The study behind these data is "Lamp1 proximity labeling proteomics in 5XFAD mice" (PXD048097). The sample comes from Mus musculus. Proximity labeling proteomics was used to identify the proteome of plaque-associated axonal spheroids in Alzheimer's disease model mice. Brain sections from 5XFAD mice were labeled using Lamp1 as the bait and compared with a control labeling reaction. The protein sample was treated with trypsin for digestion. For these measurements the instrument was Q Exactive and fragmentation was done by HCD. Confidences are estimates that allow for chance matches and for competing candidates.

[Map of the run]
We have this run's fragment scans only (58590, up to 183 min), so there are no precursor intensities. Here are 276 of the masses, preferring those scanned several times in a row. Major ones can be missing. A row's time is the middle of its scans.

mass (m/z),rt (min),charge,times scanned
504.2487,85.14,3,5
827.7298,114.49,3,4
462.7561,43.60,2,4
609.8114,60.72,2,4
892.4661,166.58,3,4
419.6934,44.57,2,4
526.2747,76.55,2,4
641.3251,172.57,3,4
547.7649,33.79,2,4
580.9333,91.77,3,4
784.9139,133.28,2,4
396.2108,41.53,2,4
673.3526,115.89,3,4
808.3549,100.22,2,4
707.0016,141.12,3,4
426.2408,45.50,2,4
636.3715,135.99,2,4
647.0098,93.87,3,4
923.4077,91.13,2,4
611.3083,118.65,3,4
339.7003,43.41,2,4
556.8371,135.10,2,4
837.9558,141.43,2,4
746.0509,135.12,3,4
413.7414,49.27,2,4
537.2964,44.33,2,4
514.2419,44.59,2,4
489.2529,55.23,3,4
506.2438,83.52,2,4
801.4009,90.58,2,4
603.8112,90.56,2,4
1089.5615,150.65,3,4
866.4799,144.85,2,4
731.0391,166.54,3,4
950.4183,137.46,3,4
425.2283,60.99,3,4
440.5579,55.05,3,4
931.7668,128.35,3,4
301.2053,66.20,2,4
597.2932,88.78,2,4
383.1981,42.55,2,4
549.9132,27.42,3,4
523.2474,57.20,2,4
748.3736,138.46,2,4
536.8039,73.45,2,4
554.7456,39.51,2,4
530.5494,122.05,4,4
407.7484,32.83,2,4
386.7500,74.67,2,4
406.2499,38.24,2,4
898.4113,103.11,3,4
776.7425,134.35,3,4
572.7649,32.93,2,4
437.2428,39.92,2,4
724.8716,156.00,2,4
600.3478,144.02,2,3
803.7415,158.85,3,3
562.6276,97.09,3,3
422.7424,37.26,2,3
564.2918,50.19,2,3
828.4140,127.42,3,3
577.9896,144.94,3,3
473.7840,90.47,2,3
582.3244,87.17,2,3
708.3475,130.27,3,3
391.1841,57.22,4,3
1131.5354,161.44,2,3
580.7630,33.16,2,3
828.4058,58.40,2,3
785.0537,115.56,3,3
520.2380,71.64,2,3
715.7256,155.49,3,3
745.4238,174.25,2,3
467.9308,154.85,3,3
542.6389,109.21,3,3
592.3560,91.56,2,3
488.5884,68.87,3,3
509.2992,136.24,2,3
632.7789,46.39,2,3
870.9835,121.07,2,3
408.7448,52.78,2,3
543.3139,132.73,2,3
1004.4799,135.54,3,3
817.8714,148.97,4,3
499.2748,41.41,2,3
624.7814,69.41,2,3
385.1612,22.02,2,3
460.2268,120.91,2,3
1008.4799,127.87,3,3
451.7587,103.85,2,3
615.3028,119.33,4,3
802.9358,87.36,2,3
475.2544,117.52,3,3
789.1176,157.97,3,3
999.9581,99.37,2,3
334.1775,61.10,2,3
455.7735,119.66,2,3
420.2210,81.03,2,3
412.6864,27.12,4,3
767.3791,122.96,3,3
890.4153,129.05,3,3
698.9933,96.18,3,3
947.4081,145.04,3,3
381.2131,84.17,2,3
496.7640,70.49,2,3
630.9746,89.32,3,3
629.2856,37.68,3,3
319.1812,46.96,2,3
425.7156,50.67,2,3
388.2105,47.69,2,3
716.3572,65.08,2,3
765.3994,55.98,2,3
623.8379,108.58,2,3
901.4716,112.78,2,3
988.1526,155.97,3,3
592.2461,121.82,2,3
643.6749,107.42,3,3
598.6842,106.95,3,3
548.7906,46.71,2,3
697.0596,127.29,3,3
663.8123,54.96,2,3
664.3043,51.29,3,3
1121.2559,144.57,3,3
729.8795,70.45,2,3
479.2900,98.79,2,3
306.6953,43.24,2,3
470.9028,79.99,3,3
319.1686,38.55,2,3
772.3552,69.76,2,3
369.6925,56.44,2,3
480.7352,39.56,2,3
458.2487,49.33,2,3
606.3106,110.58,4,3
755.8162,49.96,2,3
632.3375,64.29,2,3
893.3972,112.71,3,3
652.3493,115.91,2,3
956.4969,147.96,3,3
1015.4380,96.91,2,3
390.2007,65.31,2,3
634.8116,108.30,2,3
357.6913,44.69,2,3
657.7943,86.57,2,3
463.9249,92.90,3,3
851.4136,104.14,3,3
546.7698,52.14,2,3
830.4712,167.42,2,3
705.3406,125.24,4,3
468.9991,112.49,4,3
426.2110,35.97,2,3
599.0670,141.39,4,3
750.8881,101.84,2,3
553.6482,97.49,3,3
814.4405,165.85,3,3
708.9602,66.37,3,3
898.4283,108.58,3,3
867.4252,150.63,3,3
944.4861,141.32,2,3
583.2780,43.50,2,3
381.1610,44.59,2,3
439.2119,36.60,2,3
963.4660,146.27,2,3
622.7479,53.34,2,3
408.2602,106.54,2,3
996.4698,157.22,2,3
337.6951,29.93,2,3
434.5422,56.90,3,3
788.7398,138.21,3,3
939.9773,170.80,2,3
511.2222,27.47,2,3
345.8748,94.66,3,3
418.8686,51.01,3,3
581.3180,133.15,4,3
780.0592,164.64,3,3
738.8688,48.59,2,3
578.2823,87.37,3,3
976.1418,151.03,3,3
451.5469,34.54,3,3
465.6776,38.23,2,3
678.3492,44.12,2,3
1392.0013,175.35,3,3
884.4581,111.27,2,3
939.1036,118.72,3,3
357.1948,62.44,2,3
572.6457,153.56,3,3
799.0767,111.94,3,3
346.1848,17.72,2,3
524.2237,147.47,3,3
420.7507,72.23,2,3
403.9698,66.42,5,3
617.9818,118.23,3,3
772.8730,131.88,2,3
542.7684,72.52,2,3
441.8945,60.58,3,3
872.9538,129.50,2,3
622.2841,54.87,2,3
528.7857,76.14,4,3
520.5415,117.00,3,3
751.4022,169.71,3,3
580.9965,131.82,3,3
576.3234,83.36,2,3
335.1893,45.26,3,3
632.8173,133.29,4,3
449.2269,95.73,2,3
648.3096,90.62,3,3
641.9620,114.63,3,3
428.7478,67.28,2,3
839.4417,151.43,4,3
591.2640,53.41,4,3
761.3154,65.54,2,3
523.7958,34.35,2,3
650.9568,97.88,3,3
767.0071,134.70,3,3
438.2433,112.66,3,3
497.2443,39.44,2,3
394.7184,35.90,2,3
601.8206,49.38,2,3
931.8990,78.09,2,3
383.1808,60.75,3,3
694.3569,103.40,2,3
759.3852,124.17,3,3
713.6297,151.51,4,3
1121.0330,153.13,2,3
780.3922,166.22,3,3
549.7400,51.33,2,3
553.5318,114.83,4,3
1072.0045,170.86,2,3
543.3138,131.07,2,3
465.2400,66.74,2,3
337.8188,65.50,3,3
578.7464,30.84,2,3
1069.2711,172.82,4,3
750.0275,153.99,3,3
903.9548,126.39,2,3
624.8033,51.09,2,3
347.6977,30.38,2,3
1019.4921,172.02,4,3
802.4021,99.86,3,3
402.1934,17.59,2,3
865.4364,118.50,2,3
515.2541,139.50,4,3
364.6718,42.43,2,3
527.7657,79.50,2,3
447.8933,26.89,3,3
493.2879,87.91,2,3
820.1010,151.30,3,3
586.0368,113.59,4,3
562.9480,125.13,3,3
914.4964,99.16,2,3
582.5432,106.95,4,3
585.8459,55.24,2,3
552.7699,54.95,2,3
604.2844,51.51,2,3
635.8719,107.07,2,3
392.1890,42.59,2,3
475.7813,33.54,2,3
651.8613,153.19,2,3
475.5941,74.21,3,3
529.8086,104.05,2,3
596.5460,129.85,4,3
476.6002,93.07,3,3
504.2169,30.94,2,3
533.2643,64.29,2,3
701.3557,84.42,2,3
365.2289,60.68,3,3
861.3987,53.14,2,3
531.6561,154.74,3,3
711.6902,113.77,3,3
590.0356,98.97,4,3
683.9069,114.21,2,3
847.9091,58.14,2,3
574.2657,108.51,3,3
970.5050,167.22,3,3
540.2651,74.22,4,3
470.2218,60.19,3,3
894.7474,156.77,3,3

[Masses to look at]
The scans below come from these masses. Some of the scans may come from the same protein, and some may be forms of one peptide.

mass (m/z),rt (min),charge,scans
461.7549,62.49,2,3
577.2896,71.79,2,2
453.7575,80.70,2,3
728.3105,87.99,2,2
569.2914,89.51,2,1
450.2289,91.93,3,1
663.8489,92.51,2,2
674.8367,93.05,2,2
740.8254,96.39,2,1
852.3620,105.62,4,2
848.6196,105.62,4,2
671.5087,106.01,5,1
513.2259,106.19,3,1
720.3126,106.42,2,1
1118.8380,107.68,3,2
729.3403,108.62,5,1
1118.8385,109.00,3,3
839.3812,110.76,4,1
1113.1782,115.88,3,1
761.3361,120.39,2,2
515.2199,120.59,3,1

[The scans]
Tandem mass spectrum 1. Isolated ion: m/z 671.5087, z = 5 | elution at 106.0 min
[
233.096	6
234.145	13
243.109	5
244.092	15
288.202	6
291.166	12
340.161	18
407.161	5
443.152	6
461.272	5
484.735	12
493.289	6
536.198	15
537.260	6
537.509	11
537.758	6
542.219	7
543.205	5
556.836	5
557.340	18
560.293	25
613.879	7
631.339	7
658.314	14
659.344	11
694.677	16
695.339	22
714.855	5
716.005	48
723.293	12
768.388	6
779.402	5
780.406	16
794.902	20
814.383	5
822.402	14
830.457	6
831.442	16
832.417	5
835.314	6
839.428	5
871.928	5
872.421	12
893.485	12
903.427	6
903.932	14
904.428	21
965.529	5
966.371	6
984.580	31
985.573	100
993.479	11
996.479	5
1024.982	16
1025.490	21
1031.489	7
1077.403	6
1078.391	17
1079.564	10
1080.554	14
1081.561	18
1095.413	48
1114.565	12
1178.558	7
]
Shortlist: {"SGNSDVYENEIPGGQYTNLHFQAHSM[Oxidation]GLGSK": "99%"}
Protein: Pyruvate carboxylase, mitochondrial (Pc, Q05920)
Interpreted peaks:
m/z 234.15: y2
m/z 243.11: int GGQ
m/z 291.17: y3
m/z 340.16: int PGGQ
m/z 443.15: b5-H2O
m/z 461.27: y5
m/z 536.20: int YENE
m/z 542.22: b6-H2O
m/z 543.21: b6-NH3
m/z 631.34: y7-CH4SO
m/z 658.31: y12²⁺
m/z 695.34: y7
m/z 714.86: y13²⁺
m/z 716.01: y20³⁺
m/z 723.29: b7
m/z 814.38: y8-H2O
m/z 822.40: y15²⁺
m/z 835.31: b8-NH3
m/z 871.93: y16-CH4SO²⁺
m/z 903.43: y9
m/z 903.93: y16²⁺
m/z 904.43: y16²⁺ M+1
m/z 966.37: b9
m/z 996.48: y18²⁺
m/z 1024.98: y19²⁺
m/z 1025.49: y19²⁺ M+1
m/z 1031.49: y10
m/z 1077.40: b10-H2O
m/z 1078.39: b10-NH3
m/z 1095.41: b10
m/z 1114.57: y11-CH4SO
m/z 1178.56: y11

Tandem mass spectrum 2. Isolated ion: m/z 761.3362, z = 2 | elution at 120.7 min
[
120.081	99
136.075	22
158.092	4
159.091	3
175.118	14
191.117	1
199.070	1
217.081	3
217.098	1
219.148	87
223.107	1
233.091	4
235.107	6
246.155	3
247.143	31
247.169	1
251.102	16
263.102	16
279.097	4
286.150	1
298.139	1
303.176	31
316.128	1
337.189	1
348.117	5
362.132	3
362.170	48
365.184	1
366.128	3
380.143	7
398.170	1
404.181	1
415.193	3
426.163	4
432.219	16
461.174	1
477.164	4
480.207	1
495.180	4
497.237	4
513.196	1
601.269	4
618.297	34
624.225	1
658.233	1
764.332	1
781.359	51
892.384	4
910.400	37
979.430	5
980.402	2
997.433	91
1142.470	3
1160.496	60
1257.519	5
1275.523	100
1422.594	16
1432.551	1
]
Shortlist: {"VFDYSEYWEGAR": "99%"}
Protein: Pyruvate carboxylase, mitochondrial (Pc, Q05920)
Interpreted peaks:
m/z 120.08: imm F
m/z 136.08: imm Y
m/z 158.09: y1-NH3
m/z 159.09: imm W
m/z 175.12: y1
m/z 199.07: int SE-H2O
m/z 217.08: int SE
m/z 219.15: a2
m/z 223.11: int YS-CO
m/z 233.09: int YS-H2O
m/z 235.11: int FD-CO
m/z 246.16: y2
m/z 247.14: b2
m/z 251.10: int YS
m/z 263.10: int FD
m/z 279.10: int DY
m/z 286.15: y3-NH3
m/z 303.18: y3
m/z 316.13: int WE
m/z 348.12: int DYS-H2O
m/z 362.13: int YSE-H2O
m/z 362.17: b3
m/z 366.13: int DYS
m/z 380.14: int YSE
m/z 415.19: y4-NH3
m/z 426.16: int FDY
m/z 432.22: y4
m/z 513.20: int FDYS
m/z 601.27: y5-NH3
m/z 618.30: y5
m/z 764.33: y6-NH3
m/z 781.36: y6
m/z 892.38: y7-H2O
m/z 910.40: y7
m/z 979.43: y8-H2O
m/z 980.40: y8-NH3
m/z 997.43: y8
m/z 1160.50: y9
m/z 1257.52: y10-H2O
m/z 1275.52: y10
m/z 1422.59: y11

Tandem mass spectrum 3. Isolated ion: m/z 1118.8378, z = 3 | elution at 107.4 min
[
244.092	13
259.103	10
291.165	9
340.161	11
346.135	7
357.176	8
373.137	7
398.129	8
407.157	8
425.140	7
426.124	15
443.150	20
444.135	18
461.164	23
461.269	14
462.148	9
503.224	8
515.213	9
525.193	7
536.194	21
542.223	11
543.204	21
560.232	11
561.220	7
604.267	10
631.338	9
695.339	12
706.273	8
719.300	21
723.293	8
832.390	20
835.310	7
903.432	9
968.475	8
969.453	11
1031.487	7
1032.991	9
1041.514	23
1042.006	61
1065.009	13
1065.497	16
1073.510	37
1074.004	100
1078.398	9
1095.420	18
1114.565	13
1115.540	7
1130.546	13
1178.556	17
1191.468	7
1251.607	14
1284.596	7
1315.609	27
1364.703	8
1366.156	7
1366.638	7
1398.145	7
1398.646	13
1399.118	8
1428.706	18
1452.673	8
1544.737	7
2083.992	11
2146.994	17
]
Against scan 1, the neutral mass is about 0.98 Da heavier. Shared peaks include scan 1's b7, b10, y3, y5, y7, y9, y10 and y11.
Shortlist: {"SGNSDVYENEIPGGQYTN[Deamidated]LHFQAHSM[Oxidation]GLGSK": "50%", "SGNSDVYENEIPGGQ[Deamidated]YTNLHFQAHSM[Oxidation]GLGSK": "40%"}
Protein: Pyruvate carboxylase, mitochondrial (Pc, Q05920)
Interpreted peaks (best match):
m/z 244.09: int EN
m/z 259.10: b3
m/z 291.17: y3
m/z 340.16: int PGGQ
m/z 346.14: b4
m/z 357.18: int NEI
m/z 373.14: int ENE
m/z 407.16: int YEN
m/z 443.15: b5-H2O
m/z 444.14: b5-NH3
m/z 461.16: b5
m/z 461.27: y5
m/z 503.22: int PGGQY
m/z 536.19: int YENE
m/z 542.22: b6-H2O
m/z 543.20: b6-NH3
m/z 560.23: b6
m/z 604.27: int PGGQYT
m/z 631.34: y7-CH4SO
m/z 695.34: y7
m/z 706.27: b7-NH3
m/z 723.29: b7
m/z 832.39: y8
m/z 835.31: b8-NH3
m/z 903.43: y9
m/z 1031.49: y10
m/z 1042.01: y20-CH4SO²⁺
m/z 1065.01: y20-H2O²⁺
m/z 1065.50: y20-NH3²⁺
m/z 1074.00: y20²⁺
m/z 1078.40: b10-NH3
m/z 1095.42: b10
m/z 1114.57: y11-CH4SO
m/z 1130.55: y21²⁺
m/z 1178.56: y11
m/z 1191.47: b11-NH3
m/z 1315.61: y12
m/z 1364.70: y13-CH4SO
m/z 1398.15: y25²⁺
m/z 1398.65: y25²⁺ M+1
m/z 1428.71: y13
m/z 2146.99: y20

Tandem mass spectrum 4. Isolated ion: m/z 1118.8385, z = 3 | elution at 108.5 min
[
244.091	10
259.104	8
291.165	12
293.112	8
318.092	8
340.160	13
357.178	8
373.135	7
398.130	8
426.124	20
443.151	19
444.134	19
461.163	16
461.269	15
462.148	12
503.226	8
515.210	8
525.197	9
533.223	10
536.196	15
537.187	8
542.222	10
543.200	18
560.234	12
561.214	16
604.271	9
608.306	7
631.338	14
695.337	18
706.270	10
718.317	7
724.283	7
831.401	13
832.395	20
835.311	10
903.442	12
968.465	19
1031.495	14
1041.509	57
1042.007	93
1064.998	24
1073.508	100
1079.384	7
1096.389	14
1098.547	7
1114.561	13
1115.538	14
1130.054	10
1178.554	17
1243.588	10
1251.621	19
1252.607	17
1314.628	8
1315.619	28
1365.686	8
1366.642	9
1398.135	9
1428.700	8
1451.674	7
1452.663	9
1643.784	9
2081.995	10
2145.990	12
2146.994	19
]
Shortlist: {"SGNSDVYEN[Deamidated]EIPGGQYTNLHFQAHSM[Oxidation]GLGSK": "45%", "none of these": "55%"}
Protein: Pyruvate carboxylase, mitochondrial (Pc, Q05920), if the peptide is right
Interpreted peaks:
m/z 259.10: b3
m/z 291.17: y3
m/z 293.11: int YE
m/z 340.16: int PGGQ
m/z 443.15: b5-H2O
m/z 444.13: b5-NH3
m/z 461.16: b5
m/z 461.27: y5
m/z 503.23: int PGGQY
m/z 542.22: b6-H2O
m/z 543.20: b6-NH3
m/z 560.23: b6
m/z 604.27: int PGGQYT
m/z 608.31: y6
m/z 631.34: y7-CH4SO
m/z 695.34: y7
m/z 706.27: b7-NH3
m/z 832.40: y8
m/z 835.31: b8-NH3
m/z 903.44: y9
m/z 1031.50: y10
m/z 1041.51: y20-CH4SO²⁺
m/z 1042.01: y20-CH4SO²⁺ M+1
m/z 1065.00: y20-NH3²⁺
m/z 1073.51: y20²⁺
m/z 1079.38: b10-NH3
m/z 1096.39: b10
m/z 1114.56: y11-CH4SO
m/z 1130.05: y21²⁺
m/z 1178.55: y11
m/z 1243.59: y23-NH3²⁺
m/z 1251.62: y12-CH4SO
m/z 1315.62: y12
m/z 1398.14: y25²⁺
m/z 1428.70: y13
m/z 1643.78: y15
m/z 2145.99: y20
m/z 2146.99: y20 M+1

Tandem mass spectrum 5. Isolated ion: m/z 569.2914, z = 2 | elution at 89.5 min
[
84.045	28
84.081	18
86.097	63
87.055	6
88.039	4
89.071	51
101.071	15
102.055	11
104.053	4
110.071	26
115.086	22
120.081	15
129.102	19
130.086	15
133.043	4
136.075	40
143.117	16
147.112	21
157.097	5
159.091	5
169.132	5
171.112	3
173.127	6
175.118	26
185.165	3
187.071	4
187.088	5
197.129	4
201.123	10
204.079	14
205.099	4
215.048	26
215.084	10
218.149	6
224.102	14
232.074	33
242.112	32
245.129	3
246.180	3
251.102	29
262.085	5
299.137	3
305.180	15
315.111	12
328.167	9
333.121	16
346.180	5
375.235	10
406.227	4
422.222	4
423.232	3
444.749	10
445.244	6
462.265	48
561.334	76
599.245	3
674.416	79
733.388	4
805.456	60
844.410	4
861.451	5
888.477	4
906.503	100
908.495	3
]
Shortlist: {"AC[Carbamidomethyl]TMLVSSLR": "99%"}
Protein: Pyruvate carboxylase, mitochondrial (Pc, Q05920)
Interpreted peaks:
m/z 86.10: imm L/I
m/z 104.05: imm M
m/z 133.04: imm C(cam)
m/z 173.13: int SL-CO
m/z 175.12: y1
m/z 201.12: int SL
m/z 204.08: a2
m/z 232.07: b2
m/z 245.13: int ML
m/z 262.09: int C[Carbamidomethyl]T
m/z 315.11: b3-H2O
m/z 328.17: int TML-H2O
m/z 333.12: b3
m/z 346.18: int TML
m/z 375.24: y3
m/z 444.75: y8-H2O²⁺
m/z 445.24: y4-NH3
m/z 462.27: y4
m/z 561.33: y5
m/z 674.42: y6
m/z 805.46: y7
m/z 906.50: y8

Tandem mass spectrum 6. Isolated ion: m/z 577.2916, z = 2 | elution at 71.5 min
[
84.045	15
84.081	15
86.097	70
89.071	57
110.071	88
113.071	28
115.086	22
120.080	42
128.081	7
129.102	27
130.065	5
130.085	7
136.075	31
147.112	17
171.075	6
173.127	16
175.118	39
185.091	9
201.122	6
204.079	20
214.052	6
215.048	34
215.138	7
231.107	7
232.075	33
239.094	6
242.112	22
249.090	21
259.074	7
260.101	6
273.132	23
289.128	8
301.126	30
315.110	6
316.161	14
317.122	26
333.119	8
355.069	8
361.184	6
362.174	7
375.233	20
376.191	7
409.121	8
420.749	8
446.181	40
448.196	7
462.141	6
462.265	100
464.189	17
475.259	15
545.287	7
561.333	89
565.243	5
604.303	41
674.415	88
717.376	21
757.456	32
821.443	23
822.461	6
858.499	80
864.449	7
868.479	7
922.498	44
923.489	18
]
Relative to scan 5, this peptide measures about 16.00 Da heavier. Shared peaks include that scan's b2, b3, y1, y3, y4, y5 and y6. Moved by the same mass: that scan's y7 to 821.44, y8 to 922.50.
Shortlist: {"AC[Carbamidomethyl]TM[Oxidation]LVSSLR": "99%"}
Protein: Pyruvate carboxylase, mitochondrial (Pc, Q05920)
Interpreted peaks:
m/z 86.10: imm L/I
m/z 175.12: y1
m/z 204.08: a2
m/z 232.08: b2
m/z 315.11: b3-H2O
m/z 333.12: b3
m/z 362.17: int TM[Oxidation]L
m/z 375.23: y3
m/z 409.12: int C[Carbamidomethyl]TM[Oxidation]
m/z 462.14: b4-H2O
m/z 462.27: y4
m/z 545.29: precursor-CH4SO²⁺
m/z 561.33: y5
m/z 674.42: y6
m/z 757.46: y7-CH4SO
m/z 821.44: y7
m/z 858.50: y8-CH4SO
m/z 922.50: y8

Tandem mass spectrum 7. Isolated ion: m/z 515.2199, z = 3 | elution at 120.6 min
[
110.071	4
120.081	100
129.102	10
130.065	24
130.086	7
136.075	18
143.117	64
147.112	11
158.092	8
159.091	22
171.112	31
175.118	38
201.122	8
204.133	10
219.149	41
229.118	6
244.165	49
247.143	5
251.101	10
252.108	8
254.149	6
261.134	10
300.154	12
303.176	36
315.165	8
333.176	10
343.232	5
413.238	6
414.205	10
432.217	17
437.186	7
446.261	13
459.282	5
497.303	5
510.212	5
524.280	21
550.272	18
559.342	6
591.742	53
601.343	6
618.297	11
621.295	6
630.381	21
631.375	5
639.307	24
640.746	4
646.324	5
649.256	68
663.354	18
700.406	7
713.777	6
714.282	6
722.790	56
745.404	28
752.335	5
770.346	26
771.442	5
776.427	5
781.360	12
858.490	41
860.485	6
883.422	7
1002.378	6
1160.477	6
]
Relative to scan 2, this peptide measures about 21.98 Da heavier. Recurring here: scan 2's b2, y1, y3, y4, y5 and y6.
Shortlist: {"VFDYSEYWEGAR with a sodium ion in place of a proton (+21.982 Da) (unlocalised)": "90%"}
Protein: Pyruvate carboxylase, mitochondrial (Pc, Q05920)
Interpreted peaks:
m/z 120.08: imm F
m/z 136.08: imm Y
m/z 158.09: y1-NH3
m/z 159.09: imm W
m/z 175.12: y1
m/z 219.15: a2
m/z 247.14: b2
m/z 251.10: int YS
m/z 303.18: y3
m/z 414.21: y4-H2O
m/z 432.22: y4
m/z 510.21: y8²⁺
m/z 591.74: y9²⁺
m/z 618.30: y5
m/z 640.75: y10-NH3²⁺
m/z 649.26: y10²⁺
m/z 714.28: y11-NH3²⁺
m/z 722.79: y11²⁺
m/z 781.36: y6

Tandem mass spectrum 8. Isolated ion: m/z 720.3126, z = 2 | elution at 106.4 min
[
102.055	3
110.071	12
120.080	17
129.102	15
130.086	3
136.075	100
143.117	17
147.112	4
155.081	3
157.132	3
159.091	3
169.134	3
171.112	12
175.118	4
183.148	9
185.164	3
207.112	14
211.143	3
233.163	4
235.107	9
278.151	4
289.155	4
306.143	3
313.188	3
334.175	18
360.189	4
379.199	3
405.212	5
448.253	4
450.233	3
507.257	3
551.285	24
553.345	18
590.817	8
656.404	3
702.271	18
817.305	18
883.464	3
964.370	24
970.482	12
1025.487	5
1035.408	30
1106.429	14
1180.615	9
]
Shortlist: {"GLYAAFDC[Trioxidation]TATMK": "90%"}
Protein: Pyruvate carboxylase, mitochondrial (Pc, Q05920)
Interpreted peaks:
m/z 120.08: imm F
m/z 129.10: y1-H2O
m/z 130.09: y1-NH3
m/z 136.08: imm Y
m/z 143.12: a2
m/z 147.11: y1
m/z 171.11: b2
m/z 207.11: int YA-CO
m/z 235.11: int YA
m/z 278.15: y2
m/z 306.14: int YAA
m/z 334.18: b3
m/z 379.20: y3
m/z 405.21: b4
m/z 450.23: y4
m/z 551.29: y5
m/z 702.27: y6
m/z 817.31: y7
m/z 964.37: y8
m/z 1035.41: y9
m/z 1106.43: y10

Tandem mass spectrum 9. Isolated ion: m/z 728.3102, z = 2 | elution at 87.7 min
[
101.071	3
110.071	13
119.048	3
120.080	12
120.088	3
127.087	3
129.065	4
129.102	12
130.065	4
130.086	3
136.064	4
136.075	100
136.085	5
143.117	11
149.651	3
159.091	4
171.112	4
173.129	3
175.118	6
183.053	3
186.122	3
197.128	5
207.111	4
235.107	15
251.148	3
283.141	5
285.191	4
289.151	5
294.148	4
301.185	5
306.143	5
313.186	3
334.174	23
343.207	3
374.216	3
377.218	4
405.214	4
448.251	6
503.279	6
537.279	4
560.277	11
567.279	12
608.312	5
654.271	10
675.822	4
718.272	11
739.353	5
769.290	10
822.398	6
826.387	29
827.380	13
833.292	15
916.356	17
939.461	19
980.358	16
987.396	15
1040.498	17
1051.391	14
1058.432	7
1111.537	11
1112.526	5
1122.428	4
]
Relative to scan 8, the neutral mass is about 16.00 Da heavier. The peaks in common include scan 8's b2, b3 and b4. Shifted by that mass: scan 8's y2 to 294.15, y5 to 567.28, y6 to 718.27, y7 to 833.29, y8 to 980.36.
Shortlist: {"GLYAAFDC[Trioxidation]TATM[Oxidation]K": "90%"}
Protein: Pyruvate carboxylase, mitochondrial (Pc, Q05920)
Interpreted peaks:
m/z 120.08: imm F
m/z 129.10: y1-H2O
m/z 130.09: y1-NH3
m/z 136.08: imm Y
m/z 143.12: a2
m/z 171.11: b2
m/z 207.11: int YA-CO
m/z 235.11: int YA
m/z 294.15: y2
m/z 306.14: int YAA
m/z 334.17: b3
m/z 377.22: a4
m/z 405.21: b4
m/z 503.28: y5-CH4SO
m/z 567.28: y5
m/z 654.27: y6-CH4SO
m/z 718.27: y6
m/z 833.29: y7
m/z 980.36: y8
m/z 987.40: y9-CH4SO
m/z 1051.39: y9
m/z 1122.43: y10

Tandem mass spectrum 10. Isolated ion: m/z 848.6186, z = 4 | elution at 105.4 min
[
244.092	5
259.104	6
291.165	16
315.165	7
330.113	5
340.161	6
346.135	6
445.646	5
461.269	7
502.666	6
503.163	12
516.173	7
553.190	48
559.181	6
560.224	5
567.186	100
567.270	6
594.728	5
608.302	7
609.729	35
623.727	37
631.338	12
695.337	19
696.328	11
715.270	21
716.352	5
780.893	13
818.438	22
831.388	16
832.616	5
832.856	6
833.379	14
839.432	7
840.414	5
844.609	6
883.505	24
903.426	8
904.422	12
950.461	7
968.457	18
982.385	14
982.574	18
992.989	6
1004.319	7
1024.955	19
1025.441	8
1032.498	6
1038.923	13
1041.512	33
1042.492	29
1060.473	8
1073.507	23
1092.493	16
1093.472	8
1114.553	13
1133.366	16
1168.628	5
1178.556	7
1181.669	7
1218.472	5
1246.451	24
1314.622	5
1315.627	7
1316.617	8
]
Shortlist: {"SGNSDVYENEIPGGQYTNLHFQAHSM[Oxidation]GLGSK with a calcium ion in place of two protons (+37.947 Da); the site is not settled": "40%", "none of these": "60%"}
Protein: Pyruvate carboxylase, mitochondrial (Pc, Q05920), if the peptide is right
Interpreted peaks:
m/z 259.10: b3
m/z 291.17: y3
m/z 346.14: b4
m/z 461.27: y5
m/z 560.22: b6
m/z 608.30: y6
m/z 631.34: y7-CH4SO
m/z 695.34: y7
m/z 832.62: precursor-CH4SO⁴⁺
m/z 839.43: y9-CH4SO
m/z 903.43: y9
m/z 1004.32: b9
m/z 1041.51: y20-CH4SO²⁺
m/z 1073.51: y20²⁺
m/z 1114.55: y11-CH4SO
m/z 1133.37: b10
m/z 1178.56: y11
m/z 1246.45: b11
m/z 1315.63: y12

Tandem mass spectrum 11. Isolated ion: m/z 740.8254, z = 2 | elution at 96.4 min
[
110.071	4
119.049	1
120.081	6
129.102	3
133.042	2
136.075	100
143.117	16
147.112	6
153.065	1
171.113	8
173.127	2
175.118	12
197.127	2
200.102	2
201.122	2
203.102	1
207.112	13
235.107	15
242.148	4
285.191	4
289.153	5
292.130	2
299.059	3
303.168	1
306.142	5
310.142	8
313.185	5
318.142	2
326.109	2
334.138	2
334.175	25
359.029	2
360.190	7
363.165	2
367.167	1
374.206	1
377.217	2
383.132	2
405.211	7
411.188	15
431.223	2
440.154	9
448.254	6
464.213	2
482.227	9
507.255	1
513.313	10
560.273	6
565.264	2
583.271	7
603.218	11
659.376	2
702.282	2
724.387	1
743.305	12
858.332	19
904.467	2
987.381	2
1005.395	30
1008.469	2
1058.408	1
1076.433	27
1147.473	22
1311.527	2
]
Against scan 8, the neutral mass is about 41.03 Da heavier. Recurring here: that scan's b2, b3, b4 and y1. Shifted by that mass: that scan's y6 to 743.31, y7 to 858.33, y8 to 1005.40, y9 to 1076.43, y10 to 1147.47.
Shortlist: {"GLYAAFDC[Carbamidomethyl]TATM[Dioxidation]K": "90%"}
Protein: Pyruvate carboxylase, mitochondrial (Pc, Q05920)
Interpreted peaks:
m/z 120.08: imm F
m/z 129.10: y1-H2O
m/z 133.04: imm C(cam)
m/z 136.08: imm Y
m/z 143.12: a2
m/z 147.11: y1
m/z 171.11: b2
m/z 207.11: int YA-CO
m/z 235.11: int YA
m/z 292.13: y2-H2O
m/z 306.14: int YAA
m/z 310.14: y2
m/z 334.14: int AFD
m/z 334.18: b3
m/z 377.22: a4
m/z 405.21: b4
m/z 411.19: y3
m/z 464.21: y4-H2O
m/z 482.23: y4
m/z 565.26: y5-H2O
m/z 583.27: y5
m/z 743.31: y6
m/z 858.33: y7
m/z 987.38: y8-H2O
m/z 1005.40: y8
m/z 1076.43: y9
m/z 1147.47: y10

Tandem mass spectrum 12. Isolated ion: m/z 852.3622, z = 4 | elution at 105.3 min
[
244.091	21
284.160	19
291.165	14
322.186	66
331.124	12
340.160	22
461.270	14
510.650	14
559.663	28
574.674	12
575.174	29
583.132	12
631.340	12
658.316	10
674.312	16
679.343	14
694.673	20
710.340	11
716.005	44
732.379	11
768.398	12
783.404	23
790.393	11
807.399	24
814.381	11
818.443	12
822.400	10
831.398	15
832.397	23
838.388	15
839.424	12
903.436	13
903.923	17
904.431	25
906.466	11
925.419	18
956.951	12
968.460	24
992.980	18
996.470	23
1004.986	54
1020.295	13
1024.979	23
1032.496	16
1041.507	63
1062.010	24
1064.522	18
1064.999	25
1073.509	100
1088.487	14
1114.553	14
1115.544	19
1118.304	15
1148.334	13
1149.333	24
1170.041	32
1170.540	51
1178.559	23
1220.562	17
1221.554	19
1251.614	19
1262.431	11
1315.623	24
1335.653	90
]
Shortlist: {"SGNSDVYENEIPGGQYTNLHFQAHSM[Oxidation]GLGSK, carrying an iron(III) ion in place of three protons (+52.911 Da) at an undetermined site": "20%", "SGNSDVYENEIPGGQYTNLHFQAH[Oxidation]SMGLGSK + an iron(III) ion in place of three protons (+52.911 Da) (site open)": "20%", "none of these": "60%"}
Protein: Pyruvate carboxylase, mitochondrial (Pc, Q05920), if the peptide is right
Interpreted peaks (best match):
m/z 291.17: y3
m/z 340.16: int PGGQ
m/z 461.27: y5
m/z 631.34: y7-CH4SO
m/z 658.32: y12²⁺
m/z 716.01: y20³⁺
m/z 768.40: y8-CH4SO
m/z 814.38: y8-H2O
m/z 822.40: y15²⁺
m/z 832.40: y8
m/z 903.44: y9
m/z 903.92: y16²⁺
m/z 904.43: y16²⁺ M+1
m/z 992.98: y19-CH4SO²⁺
m/z 996.47: y18²⁺
m/z 1024.98: y19²⁺
m/z 1041.51: y20-CH4SO²⁺
m/z 1065.00: y20-NH3²⁺
m/z 1073.51: y20²⁺
m/z 1148.33: b10
m/z 1178.56: y11
m/z 1251.61: y12-CH4SO
m/z 1315.62: y12

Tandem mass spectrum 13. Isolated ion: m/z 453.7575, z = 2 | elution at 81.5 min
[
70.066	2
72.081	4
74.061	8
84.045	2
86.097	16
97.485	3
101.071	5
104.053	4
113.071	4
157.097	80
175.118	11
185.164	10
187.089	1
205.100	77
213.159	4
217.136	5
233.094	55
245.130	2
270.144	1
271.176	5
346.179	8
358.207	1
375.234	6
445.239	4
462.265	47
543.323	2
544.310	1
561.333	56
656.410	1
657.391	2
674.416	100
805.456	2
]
Relative to scan 5, this peptide measures about 231.07 Da lighter. Recurring here: that scan's y1, y3, y4, y5, y6 and y7.
Shortlist: {"TMLVSSLR": "99%"}
Protein: Pyruvate carboxylase, mitochondrial (Pc, Q05920)
Interpreted peaks:
m/z 72.08: imm V
m/z 74.06: a1
m/z 86.10: imm L/I
m/z 104.05: imm M
m/z 175.12: y1
m/z 185.16: int LV-CO
m/z 205.10: a2
m/z 213.16: int LV
m/z 217.14: int ML-CO
m/z 233.09: b2
m/z 245.13: int ML
m/z 271.18: y2-NH3
m/z 346.18: b3
m/z 358.21: y3-NH3
m/z 375.23: y3
m/z 445.24: precursor-NH3²⁺
m/z 462.27: y4
m/z 543.32: y5-H2O
m/z 544.31: y5-NH3
m/z 561.33: y5
m/z 656.41: y6-H2O
m/z 657.39: y6-NH3
m/z 674.42: y6
m/z 805.46: y7

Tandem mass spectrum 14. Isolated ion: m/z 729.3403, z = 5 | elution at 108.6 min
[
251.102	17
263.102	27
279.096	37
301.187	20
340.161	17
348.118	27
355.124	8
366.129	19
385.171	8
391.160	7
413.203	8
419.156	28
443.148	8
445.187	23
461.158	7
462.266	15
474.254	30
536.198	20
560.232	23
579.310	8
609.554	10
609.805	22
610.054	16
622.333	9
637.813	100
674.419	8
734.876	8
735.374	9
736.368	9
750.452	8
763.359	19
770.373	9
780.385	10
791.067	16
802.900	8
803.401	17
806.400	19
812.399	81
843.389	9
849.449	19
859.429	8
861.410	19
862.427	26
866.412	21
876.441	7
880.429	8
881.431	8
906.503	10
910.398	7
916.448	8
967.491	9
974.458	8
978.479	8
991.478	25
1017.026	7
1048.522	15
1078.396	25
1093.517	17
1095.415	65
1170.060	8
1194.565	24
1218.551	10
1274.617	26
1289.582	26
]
Shortlist: {"SGNSDVYENEIPGGQYTNLHFQAHSM[Oxidation]GLGSK[Methyl]FK": "30%", "none of these": "70%"}
Protein: Pyruvate carboxylase, mitochondrial (Pc, Q05920), if the peptide is right
Interpreted peaks:
m/z 340.16: int PGGQ
m/z 443.15: b5-H2O
m/z 461.16: b5
m/z 536.20: int YENE
m/z 560.23: b6
m/z 750.45: y7
m/z 802.90: y14²⁺
m/z 812.40: y22³⁺
m/z 859.43: y15²⁺
m/z 916.45: y16²⁺
m/z 967.49: y9-NH3
m/z 1048.52: y18²⁺
m/z 1078.40: b10-NH3
m/z 1095.42: b10
m/z 1274.62: y23²⁺

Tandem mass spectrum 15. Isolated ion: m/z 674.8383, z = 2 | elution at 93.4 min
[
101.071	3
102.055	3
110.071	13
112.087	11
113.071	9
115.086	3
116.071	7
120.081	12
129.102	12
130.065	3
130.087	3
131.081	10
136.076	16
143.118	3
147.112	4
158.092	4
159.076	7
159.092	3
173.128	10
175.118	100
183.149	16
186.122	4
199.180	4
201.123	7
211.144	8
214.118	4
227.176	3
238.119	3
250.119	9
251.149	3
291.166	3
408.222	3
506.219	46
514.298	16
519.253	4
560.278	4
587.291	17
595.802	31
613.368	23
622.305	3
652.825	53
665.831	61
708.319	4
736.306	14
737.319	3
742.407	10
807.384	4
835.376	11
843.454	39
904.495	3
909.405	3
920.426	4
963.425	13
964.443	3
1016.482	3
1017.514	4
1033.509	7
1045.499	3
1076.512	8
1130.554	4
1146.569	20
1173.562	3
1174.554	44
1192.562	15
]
Shortlist: {"GTPLDTEVPLER with a sodium ion in place of a proton (+21.982 Da); the site is not settled": "90%"}
Protein: Pyruvate carboxylase, mitochondrial (Pc, Q05920)
Interpreted peaks:
m/z 102.06: imm E
m/z 112.09: imm R-NH3
m/z 131.08: a2
m/z 158.09: y1-NH3
m/z 159.08: b2
m/z 175.12: y1
m/z 183.15: int PL-CO
m/z 211.14: int PL
m/z 238.12: b3-H2O
m/z 506.22: b5
m/z 514.30: y4
m/z 587.29: y10-NH3²⁺
m/z 595.80: y10²⁺
m/z 613.37: y5
m/z 665.83: precursor-H2O²⁺
m/z 708.32: a7
m/z 736.31: b7
m/z 742.41: y6
m/z 807.38: a8
m/z 835.38: b8
m/z 843.45: y7
m/z 963.43: y8-NH3
m/z 1076.51: y9-NH3
m/z 1146.57: a11
m/z 1173.56: y10-NH3
m/z 1174.55: b11

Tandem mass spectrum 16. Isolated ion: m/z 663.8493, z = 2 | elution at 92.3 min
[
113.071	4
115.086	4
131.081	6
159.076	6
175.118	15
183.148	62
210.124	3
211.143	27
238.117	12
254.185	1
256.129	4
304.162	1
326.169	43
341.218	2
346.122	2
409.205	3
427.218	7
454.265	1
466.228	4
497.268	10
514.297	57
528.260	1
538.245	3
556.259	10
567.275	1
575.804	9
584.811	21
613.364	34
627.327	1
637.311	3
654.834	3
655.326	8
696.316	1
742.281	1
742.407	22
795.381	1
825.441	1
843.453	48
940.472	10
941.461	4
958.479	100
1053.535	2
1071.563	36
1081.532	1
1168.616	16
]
Relative to scan 15, the neutral mass is about 21.98 Da lighter. Recurring here: scan 15's b2, y1, y4, y5, y6 and y7. Shifted by that mass, divided by the ion's charge: that scan's y10²⁺ to 584.81.
Shortlist: {"GTPLDTEVPLER": "99%"}
Protein: Pyruvate carboxylase, mitochondrial (Pc, Q05920)
Interpreted peaks:
m/z 131.08: a2
m/z 159.08: b2
m/z 175.12: y1
m/z 183.15: int PL-CO
m/z 211.14: int PL
m/z 238.12: b3-H2O
m/z 256.13: b3
m/z 304.16: y2
m/z 326.17: int PLD
m/z 346.12: int DTE
m/z 427.22: int TPLD
m/z 466.23: b5-H2O
m/z 497.27: y4-NH3
m/z 514.30: y4
m/z 556.26: int PLDTE
m/z 567.28: b6-H2O
m/z 575.80: y10-H2O²⁺
m/z 584.81: y10²⁺
m/z 613.36: y5
m/z 654.83: precursor-H2O²⁺
m/z 655.33: precursor-NH3²⁺
m/z 696.32: b7-H2O
m/z 742.41: y6
m/z 795.38: b8-H2O
m/z 825.44: y7-H2O
m/z 843.45: y7
m/z 940.47: y8-H2O
m/z 941.46: y8-NH3
m/z 958.48: y8
m/z 1071.56: y9
m/z 1168.62: y10

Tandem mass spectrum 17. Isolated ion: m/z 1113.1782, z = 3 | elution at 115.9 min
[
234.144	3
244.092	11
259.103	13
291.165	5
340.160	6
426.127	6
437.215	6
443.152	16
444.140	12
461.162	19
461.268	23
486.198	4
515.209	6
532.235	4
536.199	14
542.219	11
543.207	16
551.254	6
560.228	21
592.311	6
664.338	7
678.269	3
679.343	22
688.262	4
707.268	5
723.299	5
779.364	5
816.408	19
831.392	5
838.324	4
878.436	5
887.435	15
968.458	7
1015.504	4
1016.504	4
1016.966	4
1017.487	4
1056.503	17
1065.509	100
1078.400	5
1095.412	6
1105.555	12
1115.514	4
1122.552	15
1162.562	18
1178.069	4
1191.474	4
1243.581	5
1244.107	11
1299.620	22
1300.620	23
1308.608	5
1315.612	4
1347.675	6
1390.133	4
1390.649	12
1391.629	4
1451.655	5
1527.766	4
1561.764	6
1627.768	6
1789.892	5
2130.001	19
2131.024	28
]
Against scan 1, this peptide measures about 15.99 Da lighter. Recurring here: that scan's b7, b10, y2, y3 and y5. Shifted by that mass: scan 1's y7 to 679.34, y9 to 887.44, y10 to 1015.50, y11 to 1162.56.
Shortlist: {"SGNSDVYENEIPGGQYTNLHFQAHSMGLGSK": "99%"}
Protein: Pyruvate carboxylase, mitochondrial (Pc, Q05920)
Interpreted peaks:
m/z 234.14: y2
m/z 244.09: int EN
m/z 259.10: b3
m/z 291.17: y3
m/z 340.16: int PGGQ
m/z 443.15: b5-H2O
m/z 444.14: b5-NH3
m/z 461.16: b5
m/z 461.27: y5
m/z 532.24: a6
m/z 536.20: int YENE
m/z 542.22: b6-H2O
m/z 543.21: b6-NH3
m/z 560.23: b6
m/z 592.31: y6
m/z 679.34: y7
m/z 723.30: b7
m/z 816.41: y8
m/z 887.44: y9
m/z 1015.50: y10
m/z 1016.50: y10 M+1
m/z 1056.50: y20-H2O²⁺
m/z 1065.51: y20²⁺
m/z 1078.40: b10-NH3
m/z 1095.41: b10
m/z 1162.56: y11
m/z 1178.07: y22-NH3²⁺
m/z 1191.47: b11-NH3
m/z 1243.58: y23²⁺
m/z 1299.62: y12
m/z 1300.62: y12 M+1
m/z 2130.00: y20

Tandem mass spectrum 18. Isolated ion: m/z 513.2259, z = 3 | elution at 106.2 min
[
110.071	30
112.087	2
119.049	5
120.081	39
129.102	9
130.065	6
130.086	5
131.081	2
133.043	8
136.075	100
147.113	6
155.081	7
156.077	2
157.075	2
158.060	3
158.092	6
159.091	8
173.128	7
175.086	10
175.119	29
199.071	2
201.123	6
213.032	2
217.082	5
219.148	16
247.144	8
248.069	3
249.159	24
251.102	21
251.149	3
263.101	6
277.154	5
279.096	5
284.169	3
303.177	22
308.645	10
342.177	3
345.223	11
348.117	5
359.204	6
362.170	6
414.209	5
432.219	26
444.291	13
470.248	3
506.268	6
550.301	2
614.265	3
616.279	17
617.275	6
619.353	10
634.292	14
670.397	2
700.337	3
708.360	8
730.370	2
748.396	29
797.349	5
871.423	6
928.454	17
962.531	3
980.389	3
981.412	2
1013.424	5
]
Compared with scan 2, the neutral mass is about 16.00 Da heavier. Shared peaks include that scan's b2, b3, y1, y3 and y4. Shifted by that mass: that scan's y5 to 634.29, y6 to 797.35, y8 to 1013.42.
Shortlist: {"VFDYSEYW[Oxidation]EGAR": "90%"}
Protein: Pyruvate carboxylase, mitochondrial (Pc, Q05920)
Interpreted peaks:
m/z 112.09: imm R-NH3
m/z 120.08: imm F
m/z 136.08: imm Y
m/z 158.09: y1-NH3
m/z 159.09: imm W
m/z 175.12: y1
m/z 199.07: int SE-H2O
m/z 217.08: int SE
m/z 219.15: a2
m/z 247.14: b2
m/z 251.10: int YS
m/z 263.10: int FD
m/z 279.10: int DY
m/z 303.18: y3
m/z 308.65: y5-H2O²⁺
m/z 362.17: b3
m/z 414.21: y4-H2O
m/z 432.22: y4
m/z 616.28: y5-H2O
m/z 634.29: y5
m/z 797.35: y6
m/z 1013.42: y8

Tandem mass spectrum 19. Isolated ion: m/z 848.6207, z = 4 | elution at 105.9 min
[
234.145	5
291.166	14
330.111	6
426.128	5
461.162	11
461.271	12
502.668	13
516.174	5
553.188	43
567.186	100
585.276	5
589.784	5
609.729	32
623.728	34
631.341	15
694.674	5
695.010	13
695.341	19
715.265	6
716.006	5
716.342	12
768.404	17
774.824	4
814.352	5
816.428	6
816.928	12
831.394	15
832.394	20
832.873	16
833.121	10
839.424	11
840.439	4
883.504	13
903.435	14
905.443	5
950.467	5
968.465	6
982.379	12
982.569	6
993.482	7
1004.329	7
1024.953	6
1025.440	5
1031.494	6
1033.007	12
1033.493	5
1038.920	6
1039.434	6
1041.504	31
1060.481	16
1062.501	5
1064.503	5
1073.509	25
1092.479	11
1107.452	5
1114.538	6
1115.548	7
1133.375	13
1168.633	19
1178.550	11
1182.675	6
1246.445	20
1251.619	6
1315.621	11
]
Shortlist: {"SGNSDVYENEIPGGQYTNLHFQAHSM[Oxidation]GLGSK with a calcium ion in place of two protons (+37.947 Da); the site is not settled": "40%", "none of these": "60%"}
Protein: Pyruvate carboxylase, mitochondrial (Pc, Q05920), if the peptide is right
Interpreted peaks:
m/z 234.15: y2
m/z 291.17: y3
m/z 461.16: b5
m/z 461.27: y5
m/z 589.78: y11²⁺
m/z 631.34: y7-CH4SO
m/z 695.34: y7
m/z 716.01: y20³⁺
m/z 768.40: y8-CH4SO
m/z 832.39: y8
m/z 903.44: y9
m/z 1004.33: b9
m/z 1031.49: y10
m/z 1041.50: y20-CH4SO²⁺
m/z 1064.50: y20-H2O²⁺
m/z 1073.51: y20²⁺
m/z 1107.45: b20²⁺
m/z 1133.38: b10
m/z 1178.55: y11
m/z 1246.45: b11
m/z 1251.62: y12-CH4SO
m/z 1315.62: y12

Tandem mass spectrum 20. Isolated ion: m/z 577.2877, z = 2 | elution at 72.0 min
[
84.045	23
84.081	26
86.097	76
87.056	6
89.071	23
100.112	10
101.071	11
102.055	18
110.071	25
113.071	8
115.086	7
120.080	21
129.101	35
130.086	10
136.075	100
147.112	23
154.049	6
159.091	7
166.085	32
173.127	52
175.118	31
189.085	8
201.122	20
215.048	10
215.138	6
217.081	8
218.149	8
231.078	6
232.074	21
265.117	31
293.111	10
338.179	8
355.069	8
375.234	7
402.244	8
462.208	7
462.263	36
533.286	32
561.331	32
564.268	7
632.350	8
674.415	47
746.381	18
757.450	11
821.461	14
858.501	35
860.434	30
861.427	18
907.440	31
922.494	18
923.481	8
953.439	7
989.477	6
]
The same precursor as scan 6. The peaks in common include that scan's b2, y1, y3, y4, y5, y6, y7 and y8.
Shortlist: {"AC[Carbamidomethyl]TM[Oxidation]LVSSLR": "99%"}
Protein: Pyruvate carboxylase, mitochondrial (Pc, Q05920)
Interpreted peaks:
m/z 86.10: imm L/I
m/z 175.12: y1
m/z 232.07: b2
m/z 375.23: y3
m/z 462.26: y4
m/z 561.33: y5
m/z 674.42: y6
m/z 757.45: y7-CH4SO
m/z 821.46: y7
m/z 858.50: y8-CH4SO
m/z 922.49: y8

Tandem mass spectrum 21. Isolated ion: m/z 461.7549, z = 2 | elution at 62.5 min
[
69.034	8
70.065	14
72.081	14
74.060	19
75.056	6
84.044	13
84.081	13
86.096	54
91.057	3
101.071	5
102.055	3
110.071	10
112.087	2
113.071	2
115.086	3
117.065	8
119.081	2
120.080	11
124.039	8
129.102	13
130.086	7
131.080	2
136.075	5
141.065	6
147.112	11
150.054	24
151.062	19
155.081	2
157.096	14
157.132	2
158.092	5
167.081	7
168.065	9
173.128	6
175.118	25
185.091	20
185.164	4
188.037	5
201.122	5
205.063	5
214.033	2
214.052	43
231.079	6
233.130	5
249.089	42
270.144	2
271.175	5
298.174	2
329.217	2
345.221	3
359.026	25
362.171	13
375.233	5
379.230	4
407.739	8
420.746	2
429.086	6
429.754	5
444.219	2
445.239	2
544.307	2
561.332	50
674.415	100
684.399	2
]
Against scan 13, the neutral mass is about 15.99 Da heavier. The peaks in common include scan 13's y1, y3, y5 and y6. Moved by the same mass: scan 13's b2 to 249.09, b3 to 362.17.
Shortlist: {"TM[Oxidation]LVSSLR": "95%"}
Protein: Pyruvate carboxylase, mitochondrial (Pc, Q05920)
Interpreted peaks:
m/z 72.08: imm V
m/z 74.06: a1
m/z 86.10: imm L/I
m/z 112.09: imm R-NH3
m/z 158.09: y1-NH3
m/z 173.13: int SL-CO
m/z 175.12: y1
m/z 185.09: b2-CH4SO
m/z 201.12: int SL
m/z 231.08: b2-H2O
m/z 249.09: b2
m/z 271.18: y2-NH3
m/z 298.17: b3-CH4SO
m/z 362.17: b3
m/z 375.23: y3
m/z 429.75: precursor-CH4SO²⁺
m/z 445.24: y4-NH3
m/z 544.31: y5-NH3
m/z 561.33: y5
m/z 674.42: y6

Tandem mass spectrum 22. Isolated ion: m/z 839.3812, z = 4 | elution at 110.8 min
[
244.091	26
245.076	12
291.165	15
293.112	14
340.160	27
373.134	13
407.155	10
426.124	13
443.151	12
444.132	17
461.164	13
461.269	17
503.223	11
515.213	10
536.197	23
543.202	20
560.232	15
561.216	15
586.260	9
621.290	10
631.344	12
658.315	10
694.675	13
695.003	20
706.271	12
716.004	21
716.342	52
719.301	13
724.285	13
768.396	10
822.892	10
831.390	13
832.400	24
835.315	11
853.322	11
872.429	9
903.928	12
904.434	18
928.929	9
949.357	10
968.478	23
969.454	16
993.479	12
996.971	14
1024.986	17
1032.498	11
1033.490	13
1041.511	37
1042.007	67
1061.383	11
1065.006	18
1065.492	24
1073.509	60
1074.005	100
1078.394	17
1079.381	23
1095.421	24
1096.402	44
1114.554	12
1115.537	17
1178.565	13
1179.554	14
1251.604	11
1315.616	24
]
Shortlist: {"SGN[Deamidated]SDVYENEIPGGQYTNLHFQAHSM[Oxidation]GLGSK": "35%", "none of these": "65%"}
Protein: Pyruvate carboxylase, mitochondrial (Pc, Q05920), if the peptide is right
Interpreted peaks:
m/z 291.17: y3
m/z 340.16: int PGGQ
m/z 373.13: int ENE
m/z 407.16: int YEN
m/z 444.13: b5-H2O
m/z 461.27: y5
m/z 503.22: int PGGQY
m/z 536.20: int YENE
m/z 543.20: b6-H2O
m/z 561.22: b6
m/z 631.34: y7-CH4SO
m/z 658.32: y12²⁺
m/z 706.27: b7-H2O
m/z 716.00: y20³⁺
m/z 716.34: y20³⁺ M+1
m/z 724.29: b7
m/z 768.40: y8-CH4SO
m/z 832.40: y8
m/z 835.32: b8-H2O
m/z 853.32: b8
m/z 903.93: y16²⁺
m/z 904.43: y16²⁺ M+1
m/z 949.36: b9-H2O
m/z 1024.99: y19²⁺
m/z 1041.51: y20-CH4SO²⁺
m/z 1042.01: y20-CH4SO²⁺ M+1
m/z 1065.01: y20-NH3²⁺
m/z 1073.51: y20²⁺
m/z 1074.01: y20²⁺ M+1
m/z 1078.39: b10-H2O
m/z 1079.38: b10-NH3
m/z 1096.40: b10
m/z 1178.57: y11
m/z 1251.60: y23²⁺
m/z 1315.62: y12

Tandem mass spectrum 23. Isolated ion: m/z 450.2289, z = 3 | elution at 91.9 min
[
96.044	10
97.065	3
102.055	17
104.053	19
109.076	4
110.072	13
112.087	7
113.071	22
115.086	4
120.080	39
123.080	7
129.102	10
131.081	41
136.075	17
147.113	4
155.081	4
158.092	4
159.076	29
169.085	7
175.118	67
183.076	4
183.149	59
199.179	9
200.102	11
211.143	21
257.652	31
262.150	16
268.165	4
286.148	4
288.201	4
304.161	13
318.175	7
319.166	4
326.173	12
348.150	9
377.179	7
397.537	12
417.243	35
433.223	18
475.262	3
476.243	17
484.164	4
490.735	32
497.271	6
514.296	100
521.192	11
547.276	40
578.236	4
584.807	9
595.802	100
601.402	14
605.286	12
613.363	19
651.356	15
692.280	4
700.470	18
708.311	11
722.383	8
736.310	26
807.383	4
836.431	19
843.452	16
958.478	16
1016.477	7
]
The same neutral mass as scan 15, in a different charge state, but 2 min earlier. Shared peaks include that scan's b2, b7, y1, y4, y5, y7 and y10²⁺.
Shortlist: {"GTPLDTEVPLER and a sodium ion in place of a proton (+21.982 Da), position not fixed by the fragments": "90%"}
Protein: Pyruvate carboxylase, mitochondrial (Pc, Q05920)
Interpreted peaks:
m/z 102.06: imm E
m/z 112.09: imm R-NH3
m/z 131.08: a2
m/z 158.09: y1-NH3
m/z 159.08: b2
m/z 175.12: y1
m/z 183.15: int PL-CO
m/z 211.14: int PL
m/z 257.65: y4²⁺
m/z 286.15: y2-H2O
m/z 304.16: y2
m/z 348.15: int PLD[Cation:Na]
m/z 397.54: y10³⁺
m/z 417.24: y3
m/z 490.74: y8²⁺
m/z 497.27: y4-NH3
m/z 514.30: y4
m/z 547.28: y9²⁺
m/z 595.80: y10²⁺
m/z 613.36: y5
m/z 708.31: a7
m/z 736.31: b7
m/z 843.45: y7

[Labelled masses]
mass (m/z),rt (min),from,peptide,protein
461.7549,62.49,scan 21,TM[Oxidation]LVSSLR,Pc
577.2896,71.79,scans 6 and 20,AC[Carbamidomethyl]TM[Oxidation]LVSSLR,Pc
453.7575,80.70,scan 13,TMLVSSLR,Pc
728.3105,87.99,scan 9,GLYAAFDC[Trioxidation]TATM[Oxidation]K,Pc
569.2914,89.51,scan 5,AC[Carbamidomethyl]TMLVSSLR,Pc
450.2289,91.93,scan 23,GTPLDTEVPLER with a sodium ion in place of a proton (+21.982 Da) (unlocalised),Pc
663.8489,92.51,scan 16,GTPLDTEVPLER,Pc
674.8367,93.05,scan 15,GTPLDTEVPLER with a sodium ion in place of a proton (+21.982 Da) (unlocalised),Pc
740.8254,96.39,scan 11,GLYAAFDC[Carbamidomethyl]TATM[Dioxidation]K,Pc
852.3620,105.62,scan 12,SGNSDVYENEIPGGQYTNLHFQAHSM[Oxidation]GLGSK with an iron(III) ion in place of three protons (+52.911 Da) (unlocalised) (only a guess),"Pc, if the peptide is right"
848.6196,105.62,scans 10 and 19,SGNSDVYENEIPGGQYTNLHFQAHSM[Oxidation]GLGSK + a calcium ion in place of two protons (+37.947 Da) (site open) (only a guess),"Pc, if the peptide is right"
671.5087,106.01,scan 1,SGNSDVYENEIPGGQYTNLHFQAHSM[Oxidation]GLGSK,Pc
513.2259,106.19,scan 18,VFDYSEYW[Oxidation]EGAR,Pc
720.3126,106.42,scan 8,GLYAAFDC[Trioxidation]TATMK,Pc
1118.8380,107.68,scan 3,SGNSDVYENEIPGGQYTN[Deamidated]LHFQAHSM[Oxidation]GLGSK (site uncertain),Pc
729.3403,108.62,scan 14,SGNSDVYENEIPGGQYTNLHFQAHSM[Oxidation]GLGSK[Methyl]FK (only a guess),"Pc, if the peptide is right"
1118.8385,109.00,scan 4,SGNSDVYEN[Deamidated]EIPGGQYTNLHFQAHSM[Oxidation]GLGSK (only a guess),"Pc, if the peptide is right"
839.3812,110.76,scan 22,SGN[Deamidated]SDVYENEIPGGQYTNLHFQAHSM[Oxidation]GLGSK (only a guess),"Pc, if the peptide is right"
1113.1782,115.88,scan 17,SGNSDVYENEIPGGQYTNLHFQAHSMGLGSK,Pc
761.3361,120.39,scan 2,VFDYSEYWEGAR,Pc
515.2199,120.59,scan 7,"VFDYSEYWEGAR and a sodium ion in place of a proton (+21.982 Da), position not fixed by the fragments",Pc

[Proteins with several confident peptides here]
- Scans 1, 2, 3, 5, 6, 7, 8, 9, 11, 13, 15, 16, 17, 18, 20, 21 and 23: 6 peptides of Pyruvate carboxylase, mitochondrial (Pc, Q05920). These scans cover residues 751-760 and 819-886 of its 1178 residues. Scans 4, 10, 12, 14, 19 and 22 may belong here too.